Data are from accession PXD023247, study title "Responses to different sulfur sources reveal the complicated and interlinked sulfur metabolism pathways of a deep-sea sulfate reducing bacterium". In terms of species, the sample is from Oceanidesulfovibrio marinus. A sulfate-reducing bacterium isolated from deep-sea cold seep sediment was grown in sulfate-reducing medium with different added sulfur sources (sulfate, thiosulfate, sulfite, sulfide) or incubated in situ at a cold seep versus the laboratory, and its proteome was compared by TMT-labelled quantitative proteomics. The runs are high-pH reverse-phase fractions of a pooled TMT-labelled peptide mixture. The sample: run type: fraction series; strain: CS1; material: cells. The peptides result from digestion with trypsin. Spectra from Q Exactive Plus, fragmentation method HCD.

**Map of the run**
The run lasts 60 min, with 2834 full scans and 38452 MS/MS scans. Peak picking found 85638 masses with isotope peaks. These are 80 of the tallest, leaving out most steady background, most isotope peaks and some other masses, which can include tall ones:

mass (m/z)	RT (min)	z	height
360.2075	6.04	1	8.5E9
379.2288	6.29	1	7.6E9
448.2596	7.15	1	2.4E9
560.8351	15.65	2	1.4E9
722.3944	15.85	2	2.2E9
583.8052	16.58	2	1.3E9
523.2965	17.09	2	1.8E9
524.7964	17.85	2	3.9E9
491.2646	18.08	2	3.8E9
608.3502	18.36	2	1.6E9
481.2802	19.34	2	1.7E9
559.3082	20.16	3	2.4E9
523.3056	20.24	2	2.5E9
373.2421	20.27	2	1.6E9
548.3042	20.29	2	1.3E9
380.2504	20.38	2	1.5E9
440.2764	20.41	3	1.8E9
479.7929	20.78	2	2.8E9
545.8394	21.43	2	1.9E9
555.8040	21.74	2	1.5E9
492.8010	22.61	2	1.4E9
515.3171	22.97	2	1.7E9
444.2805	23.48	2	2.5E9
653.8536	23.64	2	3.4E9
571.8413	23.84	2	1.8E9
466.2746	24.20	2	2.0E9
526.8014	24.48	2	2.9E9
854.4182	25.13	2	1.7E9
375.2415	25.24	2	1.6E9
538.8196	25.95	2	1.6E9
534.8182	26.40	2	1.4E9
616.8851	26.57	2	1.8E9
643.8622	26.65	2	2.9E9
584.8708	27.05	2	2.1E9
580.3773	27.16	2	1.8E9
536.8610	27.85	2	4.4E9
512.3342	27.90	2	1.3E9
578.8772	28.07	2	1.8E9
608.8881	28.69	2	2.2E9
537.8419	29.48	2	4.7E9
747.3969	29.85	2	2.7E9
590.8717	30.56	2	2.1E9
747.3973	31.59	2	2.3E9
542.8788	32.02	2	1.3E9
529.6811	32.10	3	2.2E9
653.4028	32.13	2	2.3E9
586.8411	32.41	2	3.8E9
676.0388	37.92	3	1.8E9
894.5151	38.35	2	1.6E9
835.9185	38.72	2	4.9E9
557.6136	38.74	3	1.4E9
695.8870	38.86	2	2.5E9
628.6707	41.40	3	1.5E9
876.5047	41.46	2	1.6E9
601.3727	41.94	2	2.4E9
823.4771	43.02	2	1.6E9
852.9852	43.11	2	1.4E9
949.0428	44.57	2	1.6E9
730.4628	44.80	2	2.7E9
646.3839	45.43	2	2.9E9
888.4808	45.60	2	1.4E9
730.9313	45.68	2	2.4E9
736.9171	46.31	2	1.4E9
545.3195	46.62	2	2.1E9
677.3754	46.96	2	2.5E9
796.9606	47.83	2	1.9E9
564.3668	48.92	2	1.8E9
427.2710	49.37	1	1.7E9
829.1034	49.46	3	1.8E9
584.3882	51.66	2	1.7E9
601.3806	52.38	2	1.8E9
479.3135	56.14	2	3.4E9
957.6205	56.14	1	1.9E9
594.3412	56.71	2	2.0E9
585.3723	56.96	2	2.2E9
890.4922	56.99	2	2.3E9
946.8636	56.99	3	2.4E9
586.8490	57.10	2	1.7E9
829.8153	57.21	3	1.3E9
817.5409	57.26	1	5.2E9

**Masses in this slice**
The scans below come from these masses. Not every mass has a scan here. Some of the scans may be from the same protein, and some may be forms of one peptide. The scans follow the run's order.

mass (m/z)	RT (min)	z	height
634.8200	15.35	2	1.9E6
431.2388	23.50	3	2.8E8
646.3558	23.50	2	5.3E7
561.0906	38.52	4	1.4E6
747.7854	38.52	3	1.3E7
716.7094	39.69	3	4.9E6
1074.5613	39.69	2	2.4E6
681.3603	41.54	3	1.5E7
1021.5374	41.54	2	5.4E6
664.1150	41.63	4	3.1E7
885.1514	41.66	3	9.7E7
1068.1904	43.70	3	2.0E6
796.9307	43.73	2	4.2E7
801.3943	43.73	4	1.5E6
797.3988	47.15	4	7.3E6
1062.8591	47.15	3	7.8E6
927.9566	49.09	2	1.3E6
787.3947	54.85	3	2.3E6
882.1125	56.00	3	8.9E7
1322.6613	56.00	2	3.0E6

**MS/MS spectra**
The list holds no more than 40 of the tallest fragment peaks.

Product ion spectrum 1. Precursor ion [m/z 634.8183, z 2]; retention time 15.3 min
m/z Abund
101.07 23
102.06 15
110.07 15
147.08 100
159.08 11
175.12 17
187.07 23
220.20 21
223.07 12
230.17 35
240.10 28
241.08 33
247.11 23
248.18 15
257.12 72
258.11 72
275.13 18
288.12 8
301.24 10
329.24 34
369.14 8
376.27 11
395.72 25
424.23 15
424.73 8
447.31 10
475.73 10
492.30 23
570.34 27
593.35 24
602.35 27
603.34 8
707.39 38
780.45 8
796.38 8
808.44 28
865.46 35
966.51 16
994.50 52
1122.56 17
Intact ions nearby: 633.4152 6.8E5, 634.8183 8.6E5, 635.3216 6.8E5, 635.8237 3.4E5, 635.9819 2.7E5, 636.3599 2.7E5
Sequences that fit:
* [TMT6plex]-VYTNTGEQQ, 99%
Source protein: VCBS repeat-containing protein (E8L03_15220, A0ABX6NKH0)
Ions assigned: 101.07: Q immonium, 102.06: E immonium, 147.08: y1, 159.08: TG internal, 187.07: GE internal, 230.17: intact tag, 257.12: y2-H2O, 258.11: y2-NH3, 275.13: y2, 288.12: TGE internal, 301.24: a1, 329.24: b1, 492.30: b2, 593.35: b3, 707.39: b4, 780.45: a5, 808.44: b5, 865.46: b6, 966.51: a7, 994.50: b7, 1122.56: b8

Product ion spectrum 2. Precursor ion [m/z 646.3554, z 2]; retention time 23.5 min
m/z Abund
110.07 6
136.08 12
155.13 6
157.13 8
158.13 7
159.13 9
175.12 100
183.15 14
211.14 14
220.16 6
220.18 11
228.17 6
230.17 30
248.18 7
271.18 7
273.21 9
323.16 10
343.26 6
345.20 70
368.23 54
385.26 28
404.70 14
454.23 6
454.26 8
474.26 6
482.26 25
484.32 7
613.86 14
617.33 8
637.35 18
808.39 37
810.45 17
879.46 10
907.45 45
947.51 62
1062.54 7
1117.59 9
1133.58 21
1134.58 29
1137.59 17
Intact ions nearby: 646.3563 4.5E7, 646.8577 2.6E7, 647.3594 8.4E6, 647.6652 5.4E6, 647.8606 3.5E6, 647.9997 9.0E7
Sequences that fit:
* [TMT6plex]-DHYYVPLR, 98%
Source protein: VCBS repeat-containing protein (E8L03_15220, A0ABX6NKH0)
Ions assigned: 110.07: H immonium, 136.08: Y immonium, 175.12: y1, 183.15: PL-CO internal, 211.14: PL internal, 230.17: intact tag, 271.18: y2-NH3, 345.20: b1, 368.23: y3-NH3, 385.26: y3, 404.70: b4 2+, 454.23: b5 2+, 454.26: a2, 474.26: y7 2+, 482.26: b2, 484.32: y4, 617.33: a3, 637.35: prec-H2O 2+, 808.39: b4, 810.45: y6, 879.46: a5, 907.45: b5, 947.51: y7, 1117.59: b7

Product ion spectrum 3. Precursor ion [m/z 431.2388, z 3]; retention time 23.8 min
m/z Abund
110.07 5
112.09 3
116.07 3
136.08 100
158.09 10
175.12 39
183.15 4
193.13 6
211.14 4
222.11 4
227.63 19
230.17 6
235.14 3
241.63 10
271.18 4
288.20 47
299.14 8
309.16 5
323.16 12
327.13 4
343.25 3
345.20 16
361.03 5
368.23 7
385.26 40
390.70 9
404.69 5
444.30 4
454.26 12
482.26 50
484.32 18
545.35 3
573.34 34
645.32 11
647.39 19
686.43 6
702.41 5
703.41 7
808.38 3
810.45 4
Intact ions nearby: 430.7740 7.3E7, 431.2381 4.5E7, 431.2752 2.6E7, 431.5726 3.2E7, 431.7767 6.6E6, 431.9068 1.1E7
The same neutral mass as scan 2, in a different charge state and at about the same time. The peaks in common include that scan's b1, b2, b4, b4 2+, y1, y3, y4 and y6.
Sequences that fit:
* [TMT6plex]-DHYYVPLR, 99%
Source protein: VCBS repeat-containing protein (E8L03_15220, A0ABX6NKH0)
Ions assigned: 110.07: H immonium, 112.09: R-NH3 immonium, 136.08: Y immonium, 158.09: y1-NH3, 175.12: y1, 183.15: PL-CO internal, 193.13: y3 2+, 211.14: PL internal, 230.17: intact tag, 241.63: b2 2+, 271.18: y2-NH3, 288.20: y2, 299.14: YY-CO internal, 323.16: b3 2+, 327.13: YY internal, 345.20: b1, 368.23: y3-NH3, 385.26: y3, 404.69: b4 2+, 454.26: a2, 482.26: b2, 484.32: y4, 645.32: b3, 647.39: y5, 808.38: b4, 810.45: y6

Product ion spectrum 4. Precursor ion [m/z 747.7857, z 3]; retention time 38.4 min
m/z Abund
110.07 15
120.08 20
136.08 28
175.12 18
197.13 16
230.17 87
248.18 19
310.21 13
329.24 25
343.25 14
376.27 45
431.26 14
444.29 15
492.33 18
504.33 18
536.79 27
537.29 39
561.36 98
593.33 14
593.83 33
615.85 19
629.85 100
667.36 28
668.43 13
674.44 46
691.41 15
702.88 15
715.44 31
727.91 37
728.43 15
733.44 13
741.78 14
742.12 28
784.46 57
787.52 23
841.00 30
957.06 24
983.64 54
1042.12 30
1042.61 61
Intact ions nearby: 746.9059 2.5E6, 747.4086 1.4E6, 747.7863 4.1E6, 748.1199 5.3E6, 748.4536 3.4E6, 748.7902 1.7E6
Sequences that fit:
* [TMT6plex]-VVTRPPSYEPVLIGQK[TMT6plex], 90%
Source protein: VCBS repeat-containing protein (E8L03_15220, A0ABX6NKH0)
Ions assigned: 136.08: Y immonium, 197.13: PV internal, 230.17: intact tag, 310.21: PVL internal, 329.24: b1, 376.27: y1, 492.33: y7 2+, 504.33: y2, 561.36: y3, 629.85: b9 2+, 668.43: b4-NH3, 674.44: y4, 727.91: b11 2+, 741.78: prec-H2O 3+, 742.12: prec-NH3 3+, 784.46: b12 2+, 787.52: y5, 841.00: b13 2+, 957.06: y15 2+, 983.64: y7

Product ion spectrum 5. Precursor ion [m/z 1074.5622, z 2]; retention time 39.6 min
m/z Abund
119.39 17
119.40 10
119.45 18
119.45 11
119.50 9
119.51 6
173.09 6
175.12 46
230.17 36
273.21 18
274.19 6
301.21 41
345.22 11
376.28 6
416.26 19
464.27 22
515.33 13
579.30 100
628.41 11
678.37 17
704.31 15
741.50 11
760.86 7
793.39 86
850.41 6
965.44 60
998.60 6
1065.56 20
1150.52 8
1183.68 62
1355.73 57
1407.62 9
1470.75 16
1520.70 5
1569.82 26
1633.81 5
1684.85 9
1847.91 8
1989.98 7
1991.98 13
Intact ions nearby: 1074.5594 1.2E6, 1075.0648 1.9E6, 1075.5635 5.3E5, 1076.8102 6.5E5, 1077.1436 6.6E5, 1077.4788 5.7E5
Sequences that fit:
* [TMT6plex]-AYDVDGDGQQEIIVAAVR, 99%
Source protein: VCBS repeat-containing protein (E8L03_15220, A0ABX6NKH0)
Ions assigned: 175.12: y1, 230.17: intact tag, 273.21: a1, 274.19: y2, 301.21: b1, 345.22: y3, 416.26: y4, 464.27: b2, 515.33: y5, 579.30: b3, 628.41: y6, 678.37: b4, 741.50: y7, 793.39: b5, 850.41: b6, 965.44: b7, 998.60: y9, 1065.56: prec-H2O 2+, 1150.52: b9, 1183.68: y11, 1355.73: y13, 1407.62: b11, 1470.75: y14, 1520.70: b12, 1569.82: y15, 1684.85: y16, 1847.91: y17

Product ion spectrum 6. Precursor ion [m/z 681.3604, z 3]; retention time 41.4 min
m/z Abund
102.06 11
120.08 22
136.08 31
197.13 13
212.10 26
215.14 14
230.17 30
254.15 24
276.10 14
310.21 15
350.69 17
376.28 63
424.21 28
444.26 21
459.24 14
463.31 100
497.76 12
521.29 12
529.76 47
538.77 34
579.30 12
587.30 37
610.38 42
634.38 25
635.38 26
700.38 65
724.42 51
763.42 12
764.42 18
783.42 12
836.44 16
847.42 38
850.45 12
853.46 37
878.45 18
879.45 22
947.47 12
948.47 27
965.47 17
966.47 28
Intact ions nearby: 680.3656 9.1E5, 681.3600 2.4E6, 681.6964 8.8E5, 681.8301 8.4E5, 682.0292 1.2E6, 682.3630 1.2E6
Sequences that fit:
* [TMT6plex]-NDQLM[Oxidation]QTLENFSK[TMT6plex], 99%
Source protein: VCBS repeat-containing protein (E8L03_15220, A0ABX6NKH0)
Ions assigned: 102.06: E immonium, 120.08: F immonium, 197.13: TL-H2O internal, 215.14: TL internal, 230.17: intact tag, 276.10: M[Oxidation]Q internal, 376.28: y1, 459.24: b2, 463.31: y2, 587.30: b3, 610.38: y3, 700.38: b4, 724.42: y4, 783.42: y11-H2O 2+, 836.44: y5-NH3, 847.42: b5, 853.46: y5

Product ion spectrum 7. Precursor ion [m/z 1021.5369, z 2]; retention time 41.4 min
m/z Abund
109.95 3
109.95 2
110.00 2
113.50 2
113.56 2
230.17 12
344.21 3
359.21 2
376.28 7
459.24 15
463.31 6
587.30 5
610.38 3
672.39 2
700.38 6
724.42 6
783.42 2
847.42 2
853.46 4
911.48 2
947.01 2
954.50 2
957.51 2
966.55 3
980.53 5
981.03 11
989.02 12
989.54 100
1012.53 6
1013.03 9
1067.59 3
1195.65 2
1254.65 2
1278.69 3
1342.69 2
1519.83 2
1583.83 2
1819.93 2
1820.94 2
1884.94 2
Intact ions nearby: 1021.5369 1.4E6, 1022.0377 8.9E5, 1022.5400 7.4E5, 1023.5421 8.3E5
Same neutral mass as scan 6, at another charge and at about the same time. Shared peaks include scan 6's b3, b4, b5, y1, y2, y3, y4 and y5.
Sequences that fit:
* [TMT6plex]-NDQLM[Oxidation]QTLENFSK[TMT6plex], 99%
Source protein: VCBS repeat-containing protein (E8L03_15220, A0ABX6NKH0)
Ions assigned: 230.17: intact tag, 344.21: b1, 376.28: y1, 459.24: b2, 463.31: y2, 587.30: b3, 610.38: y3, 672.39: a4, 700.38: b4, 724.42: y4, 783.42: y11-H2O 2+, 847.42: b5, 853.46: y5, 911.48: b6-CH4SO, 966.55: y6, 989.54: prec-CH4SO 2+, 1012.53: prec-H2O 2+, 1013.03: prec-NH3 2+, 1067.59: y7, 1195.65: y8, 1254.65: b9-CH4SO, 1278.69: y9-CH4SO, 1342.69: y9, 1519.83: y11-CH4SO, 1583.83: y11

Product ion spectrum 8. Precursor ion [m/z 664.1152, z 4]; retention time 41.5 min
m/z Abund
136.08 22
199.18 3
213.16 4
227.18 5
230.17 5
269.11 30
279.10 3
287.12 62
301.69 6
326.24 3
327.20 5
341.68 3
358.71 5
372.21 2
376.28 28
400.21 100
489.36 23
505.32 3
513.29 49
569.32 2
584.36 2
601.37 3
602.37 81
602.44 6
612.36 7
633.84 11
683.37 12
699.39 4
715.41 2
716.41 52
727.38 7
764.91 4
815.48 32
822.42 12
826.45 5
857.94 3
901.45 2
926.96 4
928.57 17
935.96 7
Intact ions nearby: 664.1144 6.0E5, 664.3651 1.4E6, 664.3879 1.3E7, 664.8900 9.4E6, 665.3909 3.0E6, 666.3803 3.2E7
Sequences that fit:
* [TMT6plex]-GK[TMT6plex]DNTYEVYDASSYILK[TMT6plex], 99%
Source protein: VCBS repeat-containing protein (E8L03_15220, A0ABX6NKH0)
Ions assigned: 136.08: Y immonium, 230.17: intact tag, 376.28: y1, 489.36: y2, 569.32: b6 2+, 602.44: y3, 633.84: b7 2+, 683.37: b8 2+, 764.91: b9 2+, 822.42: b10 2+, 857.94: b11 2+, 901.45: b12 2+, 935.96: b13-H2O 2+

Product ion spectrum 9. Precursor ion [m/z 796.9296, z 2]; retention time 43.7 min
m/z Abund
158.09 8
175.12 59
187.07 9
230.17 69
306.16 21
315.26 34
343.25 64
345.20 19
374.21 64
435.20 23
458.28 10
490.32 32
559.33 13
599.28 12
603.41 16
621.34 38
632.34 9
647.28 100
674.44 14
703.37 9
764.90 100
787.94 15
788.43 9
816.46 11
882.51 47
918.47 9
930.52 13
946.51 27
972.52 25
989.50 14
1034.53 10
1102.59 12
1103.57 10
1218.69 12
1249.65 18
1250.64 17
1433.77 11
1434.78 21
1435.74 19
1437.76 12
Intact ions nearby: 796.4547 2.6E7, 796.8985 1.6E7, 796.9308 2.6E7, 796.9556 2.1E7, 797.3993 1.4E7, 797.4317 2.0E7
Sequences that fit:
* [TMT6plex]-LSEGIQDMLTTR, 80%
Source protein: VCBS repeat-containing protein (E8L03_15220, A0ABX6NKH0), if the peptide is right
Ions assigned: 158.09: y1-NH3, 175.12: y1, 230.17: intact tag, 315.26: a1, 343.25: b1, 559.33: b3, 621.34: y5, 972.52: b7, 1034.53: y9

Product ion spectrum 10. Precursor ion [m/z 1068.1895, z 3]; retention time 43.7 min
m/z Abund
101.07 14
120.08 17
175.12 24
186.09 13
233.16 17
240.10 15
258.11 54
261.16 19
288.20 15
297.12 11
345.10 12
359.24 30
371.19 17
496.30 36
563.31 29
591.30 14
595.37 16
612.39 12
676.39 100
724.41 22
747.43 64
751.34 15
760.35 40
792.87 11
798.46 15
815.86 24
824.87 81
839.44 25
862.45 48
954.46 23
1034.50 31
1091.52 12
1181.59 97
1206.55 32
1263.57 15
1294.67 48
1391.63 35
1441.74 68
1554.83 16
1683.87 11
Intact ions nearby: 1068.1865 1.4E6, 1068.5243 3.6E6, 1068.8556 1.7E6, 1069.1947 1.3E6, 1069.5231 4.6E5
Sequences that fit:
* [TMT6plex]-SM[Oxidation]VIADGDGDGQQEIFIINDDEVHALR, 99%
Source protein: VCBS repeat-containing protein (E8L03_15220, A0ABX6NKH0)
Ions assigned: 101.07: Q immonium, 120.08: F immonium, 175.12: y1, 186.09: GQ internal, 233.16: IF-CO internal, 240.10: QE-H2O internal, 258.11: QE internal, 261.16: IF internal, 288.20: y2, 345.10: NDD internal, 359.24: y3, 371.19: QEI internal, 496.30: y4, 563.31: b3, 591.30: y10 2+, 595.37: y5, 612.39: b4-CH4SO, 676.39: b4, 724.41: y6, 747.43: b5, 798.46: b6-CH4SO, 839.44: y7, 862.45: b6, 954.46: y8, 1034.50: b8, 1091.52: b9, 1181.59: y10, 1206.55: b10, 1263.57: b11, 1294.67: y11, 1391.63: b12, 1441.74: y12, 1554.83: y13, 1683.87: y14

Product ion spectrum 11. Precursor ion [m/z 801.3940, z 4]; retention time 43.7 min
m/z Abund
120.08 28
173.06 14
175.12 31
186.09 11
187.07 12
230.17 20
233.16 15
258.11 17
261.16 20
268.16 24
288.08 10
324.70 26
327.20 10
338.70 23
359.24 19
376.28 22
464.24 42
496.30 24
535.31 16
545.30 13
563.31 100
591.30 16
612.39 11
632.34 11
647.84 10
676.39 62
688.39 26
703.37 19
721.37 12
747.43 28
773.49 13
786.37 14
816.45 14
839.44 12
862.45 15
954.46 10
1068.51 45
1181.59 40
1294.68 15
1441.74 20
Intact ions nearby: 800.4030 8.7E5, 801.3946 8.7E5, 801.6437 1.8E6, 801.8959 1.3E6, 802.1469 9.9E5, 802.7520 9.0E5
Same neutral mass as scan 10, in a different charge state and at about the same time. Shared peaks include that scan's y3, y4, y7, y8, y10, y10 2+, y11 and y12.
Sequences that fit:
* [TMT6plex]-SM[Oxidation]VIADGDGDGQQEIFIINDDEVHALR, 99%
Source protein: VCBS repeat-containing protein (E8L03_15220, A0ABX6NKH0)
Ions assigned: 120.08: F immonium, 173.06: DG internal, 175.12: y1, 186.09: GQ internal, 187.07: AD internal, 230.17: intact tag, 233.16: IF-CO internal, 258.11: QE internal, 261.16: IF internal, 288.08: DGD internal, 359.24: y3, 464.24: b2, 496.30: y4, 535.31: a3, 563.31: b3, 591.30: y10 2+, 612.39: b4-CH4SO, 647.84: y11 2+, 676.39: b4, 721.37: y12 2+, 747.43: b5, 839.44: y7, 862.45: b6, 954.46: y8, 1068.51: y9, 1181.59: y10, 1294.68: y11, 1441.74: y12

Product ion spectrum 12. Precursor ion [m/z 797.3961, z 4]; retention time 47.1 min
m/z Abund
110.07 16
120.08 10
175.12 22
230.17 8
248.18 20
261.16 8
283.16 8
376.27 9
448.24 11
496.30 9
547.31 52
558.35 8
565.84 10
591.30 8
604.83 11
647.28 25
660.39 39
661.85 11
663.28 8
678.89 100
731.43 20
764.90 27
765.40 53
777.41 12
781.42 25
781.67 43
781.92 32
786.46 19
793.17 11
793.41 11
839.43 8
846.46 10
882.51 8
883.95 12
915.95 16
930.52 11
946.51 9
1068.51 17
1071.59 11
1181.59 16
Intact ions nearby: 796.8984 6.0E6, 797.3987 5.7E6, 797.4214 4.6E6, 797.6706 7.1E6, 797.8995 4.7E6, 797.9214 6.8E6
Compared with scan 10, this peptide measures about 15.99 Da lighter. Recurring here: that scan's y1, y4, y7, y10 and y10 2+. Moved by the same mass: that scan's b3 to 547.31, b4 to 660.39, b5 to 731.43, b6 to 846.46.
Sequences that fit:
* [TMT6plex]-SMVIADGDGDGQQEIFIINDDEVHALR, 90%
Source protein: VCBS repeat-containing protein (E8L03_15220, A0ABX6NKH0)
Ions assigned: 110.07: H immonium, 120.08: F immonium, 175.12: y1, 230.17: intact tag, 448.24: b2, 496.30: y4, 547.31: b3, 591.30: y10 2+, 660.39: b4, 731.43: b5, 839.43: y7, 846.46: b6, 1068.51: y9, 1181.59: y10

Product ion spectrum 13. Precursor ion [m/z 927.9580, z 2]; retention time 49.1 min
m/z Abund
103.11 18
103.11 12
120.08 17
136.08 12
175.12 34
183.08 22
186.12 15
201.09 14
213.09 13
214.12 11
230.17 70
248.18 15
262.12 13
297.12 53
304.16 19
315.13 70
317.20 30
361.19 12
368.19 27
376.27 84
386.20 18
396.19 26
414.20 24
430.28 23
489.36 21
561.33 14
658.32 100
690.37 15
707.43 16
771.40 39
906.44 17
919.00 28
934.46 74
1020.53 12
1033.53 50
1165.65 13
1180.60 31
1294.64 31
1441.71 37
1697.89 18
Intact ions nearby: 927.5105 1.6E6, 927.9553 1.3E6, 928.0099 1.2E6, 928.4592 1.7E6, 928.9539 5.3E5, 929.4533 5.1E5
Sequences that fit:
* EANVFNFVYLPQEER, 99%
Source protein: VCBS repeat-containing protein (E8L03_15220, A0ABX6NKH0)
Ions assigned: 120.08: F immonium, 136.08: Y immonium, 175.12: y1, 183.08: b2-H2O, 186.12: NV-CO internal, 201.09: b2, 214.12: NV internal, 262.12: FN internal, 297.12: b3-H2O, 304.16: y2, 315.13: b3, 361.19: NVF internal, 386.20: a4, 396.19: b4-H2O, 414.20: b4, 658.32: y5, 771.40: y6, 934.46: y7, 1033.53: y8, 1180.60: y9, 1294.64: b11, 1441.71: y11

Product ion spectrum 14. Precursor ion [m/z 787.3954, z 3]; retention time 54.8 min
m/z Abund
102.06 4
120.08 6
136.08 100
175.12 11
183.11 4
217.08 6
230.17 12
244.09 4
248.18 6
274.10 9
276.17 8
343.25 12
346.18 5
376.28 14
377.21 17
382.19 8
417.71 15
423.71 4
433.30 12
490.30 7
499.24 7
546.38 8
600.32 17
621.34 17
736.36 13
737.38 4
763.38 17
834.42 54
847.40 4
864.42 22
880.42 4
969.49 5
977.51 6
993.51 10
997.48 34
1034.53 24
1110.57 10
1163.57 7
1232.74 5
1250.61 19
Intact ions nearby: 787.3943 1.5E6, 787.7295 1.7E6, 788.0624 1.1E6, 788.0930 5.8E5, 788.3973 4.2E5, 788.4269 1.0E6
Sequences that fit:
* [TMT6plex]-GPSEYAYLSEGIQDMLTTR, 99%
Source protein: VCBS repeat-containing protein (E8L03_15220, A0ABX6NKH0)
Ions assigned: 102.06: E immonium, 136.08: Y immonium, 175.12: y1, 217.08: SE internal, 230.17: intact tag, 244.09: QD internal, 274.10: SEG internal, 276.17: y2, 377.21: y3, 423.71: y7-H2O 2+, 490.30: y4, 600.32: b4, 621.34: y5, 736.36: y6, 763.38: b5, 834.42: b6, 847.40: y7-NH3, 864.42: y7, 969.49: a7, 977.51: y8, 997.48: b7, 1034.53: y9, 1110.57: b8, 1163.57: y10, 1250.61: y11

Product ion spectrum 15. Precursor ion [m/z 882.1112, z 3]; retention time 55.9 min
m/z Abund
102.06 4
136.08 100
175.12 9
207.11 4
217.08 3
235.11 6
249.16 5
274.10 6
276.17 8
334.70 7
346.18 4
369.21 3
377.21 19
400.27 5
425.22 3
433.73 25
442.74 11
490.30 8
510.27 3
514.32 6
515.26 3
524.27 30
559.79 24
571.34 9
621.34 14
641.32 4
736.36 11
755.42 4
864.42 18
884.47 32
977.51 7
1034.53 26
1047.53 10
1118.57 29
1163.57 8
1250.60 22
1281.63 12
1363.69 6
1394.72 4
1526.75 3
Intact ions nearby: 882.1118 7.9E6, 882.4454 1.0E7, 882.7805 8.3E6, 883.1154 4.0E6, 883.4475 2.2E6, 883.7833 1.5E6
Compared with scan 14, this peptide measures about 284.15 Da heavier. Shared peaks include that scan's y4, y5, y6, y7, y8, y9, y10 and y11. Moved by the same mass: that scan's b4 to 884.47 (b7 here), b5 to 1047.53 (b8 here), b6 to 1118.57 (b9 here), b7 to 1281.63 (b10 here), b8 to 1394.72 (b11 here).
Sequences that fit:
* [TMT6plex]-AVNGPSEYAYLSEGIQDMLTTR, 99%
Source protein: VCBS repeat-containing protein (E8L03_15220, A0ABX6NKH0)
Ions assigned: 102.06: E immonium, 136.08: Y immonium, 175.12: y1, 207.11: YA-CO internal, 217.08: SE internal, 235.11: YA internal, 274.10: SEG internal, 276.17: y2, 377.21: y3, 400.27: b2, 490.30: y4, 514.32: b3, 571.34: b4, 621.34: y5, 736.36: y6, 755.42: b6, 864.42: y7, 884.47: b7, 977.51: y8, 1034.53: y9, 1047.53: b8, 1118.57: b9, 1163.57: y10, 1250.60: y11, 1281.63: b10, 1363.69: y12, 1394.72: b11, 1526.75: y13

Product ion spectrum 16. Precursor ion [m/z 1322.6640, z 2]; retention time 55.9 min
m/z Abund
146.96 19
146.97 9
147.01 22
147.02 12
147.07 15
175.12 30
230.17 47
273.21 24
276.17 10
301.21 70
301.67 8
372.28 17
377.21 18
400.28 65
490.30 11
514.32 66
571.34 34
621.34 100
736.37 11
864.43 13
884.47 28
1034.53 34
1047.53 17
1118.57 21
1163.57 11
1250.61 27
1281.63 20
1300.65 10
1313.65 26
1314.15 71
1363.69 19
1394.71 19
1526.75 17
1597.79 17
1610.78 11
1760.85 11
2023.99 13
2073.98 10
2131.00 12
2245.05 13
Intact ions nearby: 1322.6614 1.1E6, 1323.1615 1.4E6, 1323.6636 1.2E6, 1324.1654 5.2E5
The same neutral mass as scan 15, in a different charge state and at about the same time. Recurring here: scan 15's y5, y6, y7, y9, y10, y11, y12 and y13.
Sequences that fit:
* [TMT6plex]-AVNGPSEYAYLSEGIQDMLTTR, 99%
Source protein: VCBS repeat-containing protein (E8L03_15220, A0ABX6NKH0)
Ions assigned: 175.12: y1, 230.17: intact tag, 273.21: a1, 276.17: y2, 301.21: b1, 372.28: a2, 377.21: y3, 400.28: b2, 490.30: y4, 514.32: b3, 571.34: b4, 621.34: y5, 736.37: y6, 864.43: y7, 884.47: b7, 1034.53: y9, 1047.53: b8, 1118.57: b9, 1163.57: y10, 1250.61: y11, 1281.63: b10, 1313.65: prec-H2O 2+, 1314.15: prec-NH3 2+, 1363.69: y12, 1394.71: b11, 1526.75: y13, 1597.79: y14, 1610.78: b13, 1760.85: y15, 2023.99: b17, 2073.98: y18, 2131.00: y19, 2245.05: y20

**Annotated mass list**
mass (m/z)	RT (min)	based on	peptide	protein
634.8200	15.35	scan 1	[TMT6plex]-VYTNTGEQQ	VCBS repeat-containing protein (A0ABX6NKH0)
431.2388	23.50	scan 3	[TMT6plex]-DHYYVPLR	VCBS repeat-containing protein (A0ABX6NKH0)
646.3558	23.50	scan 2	[TMT6plex]-DHYYVPLR	VCBS repeat-containing protein (A0ABX6NKH0)
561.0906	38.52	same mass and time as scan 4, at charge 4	[TMT6plex]-VVTRPPSYEPVLIGQK[TMT6plex]	VCBS repeat-containing protein (A0ABX6NKH0)
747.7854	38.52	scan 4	[TMT6plex]-VVTRPPSYEPVLIGQK[TMT6plex]	VCBS repeat-containing protein (A0ABX6NKH0)
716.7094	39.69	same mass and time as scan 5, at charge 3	[TMT6plex]-AYDVDGDGQQEIIVAAVR	VCBS repeat-containing protein (A0ABX6NKH0)
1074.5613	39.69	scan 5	[TMT6plex]-AYDVDGDGQQEIIVAAVR	VCBS repeat-containing protein (A0ABX6NKH0)
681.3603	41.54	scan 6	[TMT6plex]-NDQLM[Oxidation]QTLENFSK[TMT6plex]	VCBS repeat-containing protein (A0ABX6NKH0)
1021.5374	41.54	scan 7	[TMT6plex]-NDQLM[Oxidation]QTLENFSK[TMT6plex]	VCBS repeat-containing protein (A0ABX6NKH0)
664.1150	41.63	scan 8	[TMT6plex]-GK[TMT6plex]DNTYEVYDASSYILK[TMT6plex]	VCBS repeat-containing protein (A0ABX6NKH0)
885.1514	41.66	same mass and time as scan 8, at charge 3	[TMT6plex]-GK[TMT6plex]DNTYEVYDASSYILK[TMT6plex]	VCBS repeat-containing protein (A0ABX6NKH0)
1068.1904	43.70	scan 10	[TMT6plex]-SM[Oxidation]VIADGDGDGQQEIFIINDDEVHALR	VCBS repeat-containing protein (A0ABX6NKH0)
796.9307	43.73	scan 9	[TMT6plex]-LSEGIQDMLTTR (uncertain)	VCBS repeat-containing protein (A0ABX6NKH0), if the peptide is right
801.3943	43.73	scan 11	[TMT6plex]-SM[Oxidation]VIADGDGDGQQEIFIINDDEVHALR	VCBS repeat-containing protein (A0ABX6NKH0)
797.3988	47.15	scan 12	[TMT6plex]-SMVIADGDGDGQQEIFIINDDEVHALR	VCBS repeat-containing protein (A0ABX6NKH0)
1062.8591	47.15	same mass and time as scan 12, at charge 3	[TMT6plex]-SMVIADGDGDGQQEIFIINDDEVHALR	VCBS repeat-containing protein (A0ABX6NKH0)
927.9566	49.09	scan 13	EANVFNFVYLPQEER	VCBS repeat-containing protein (A0ABX6NKH0)
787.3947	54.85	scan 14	[TMT6plex]-GPSEYAYLSEGIQDMLTTR	VCBS repeat-containing protein (A0ABX6NKH0)
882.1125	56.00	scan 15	[TMT6plex]-AVNGPSEYAYLSEGIQDMLTTR	VCBS repeat-containing protein (A0ABX6NKH0)
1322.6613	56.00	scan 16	[TMT6plex]-AVNGPSEYAYLSEGIQDMLTTR	VCBS repeat-containing protein (A0ABX6NKH0)

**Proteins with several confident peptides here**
- Scans 1, 2, 3, 4, 5, 6, 7, 8, 10, 11, 12, 13, 14, 15 and 16: 10 peptides of VCBS repeat-containing protein (E8L03_15220, A0ABX6NKH0). These scans cover residues 37-58, 133-145, 220-246, 272-289, 294-310, 329-344, 376-390, 404-412 and 443-450 of its 570 residues. Scan 9 may belong here too.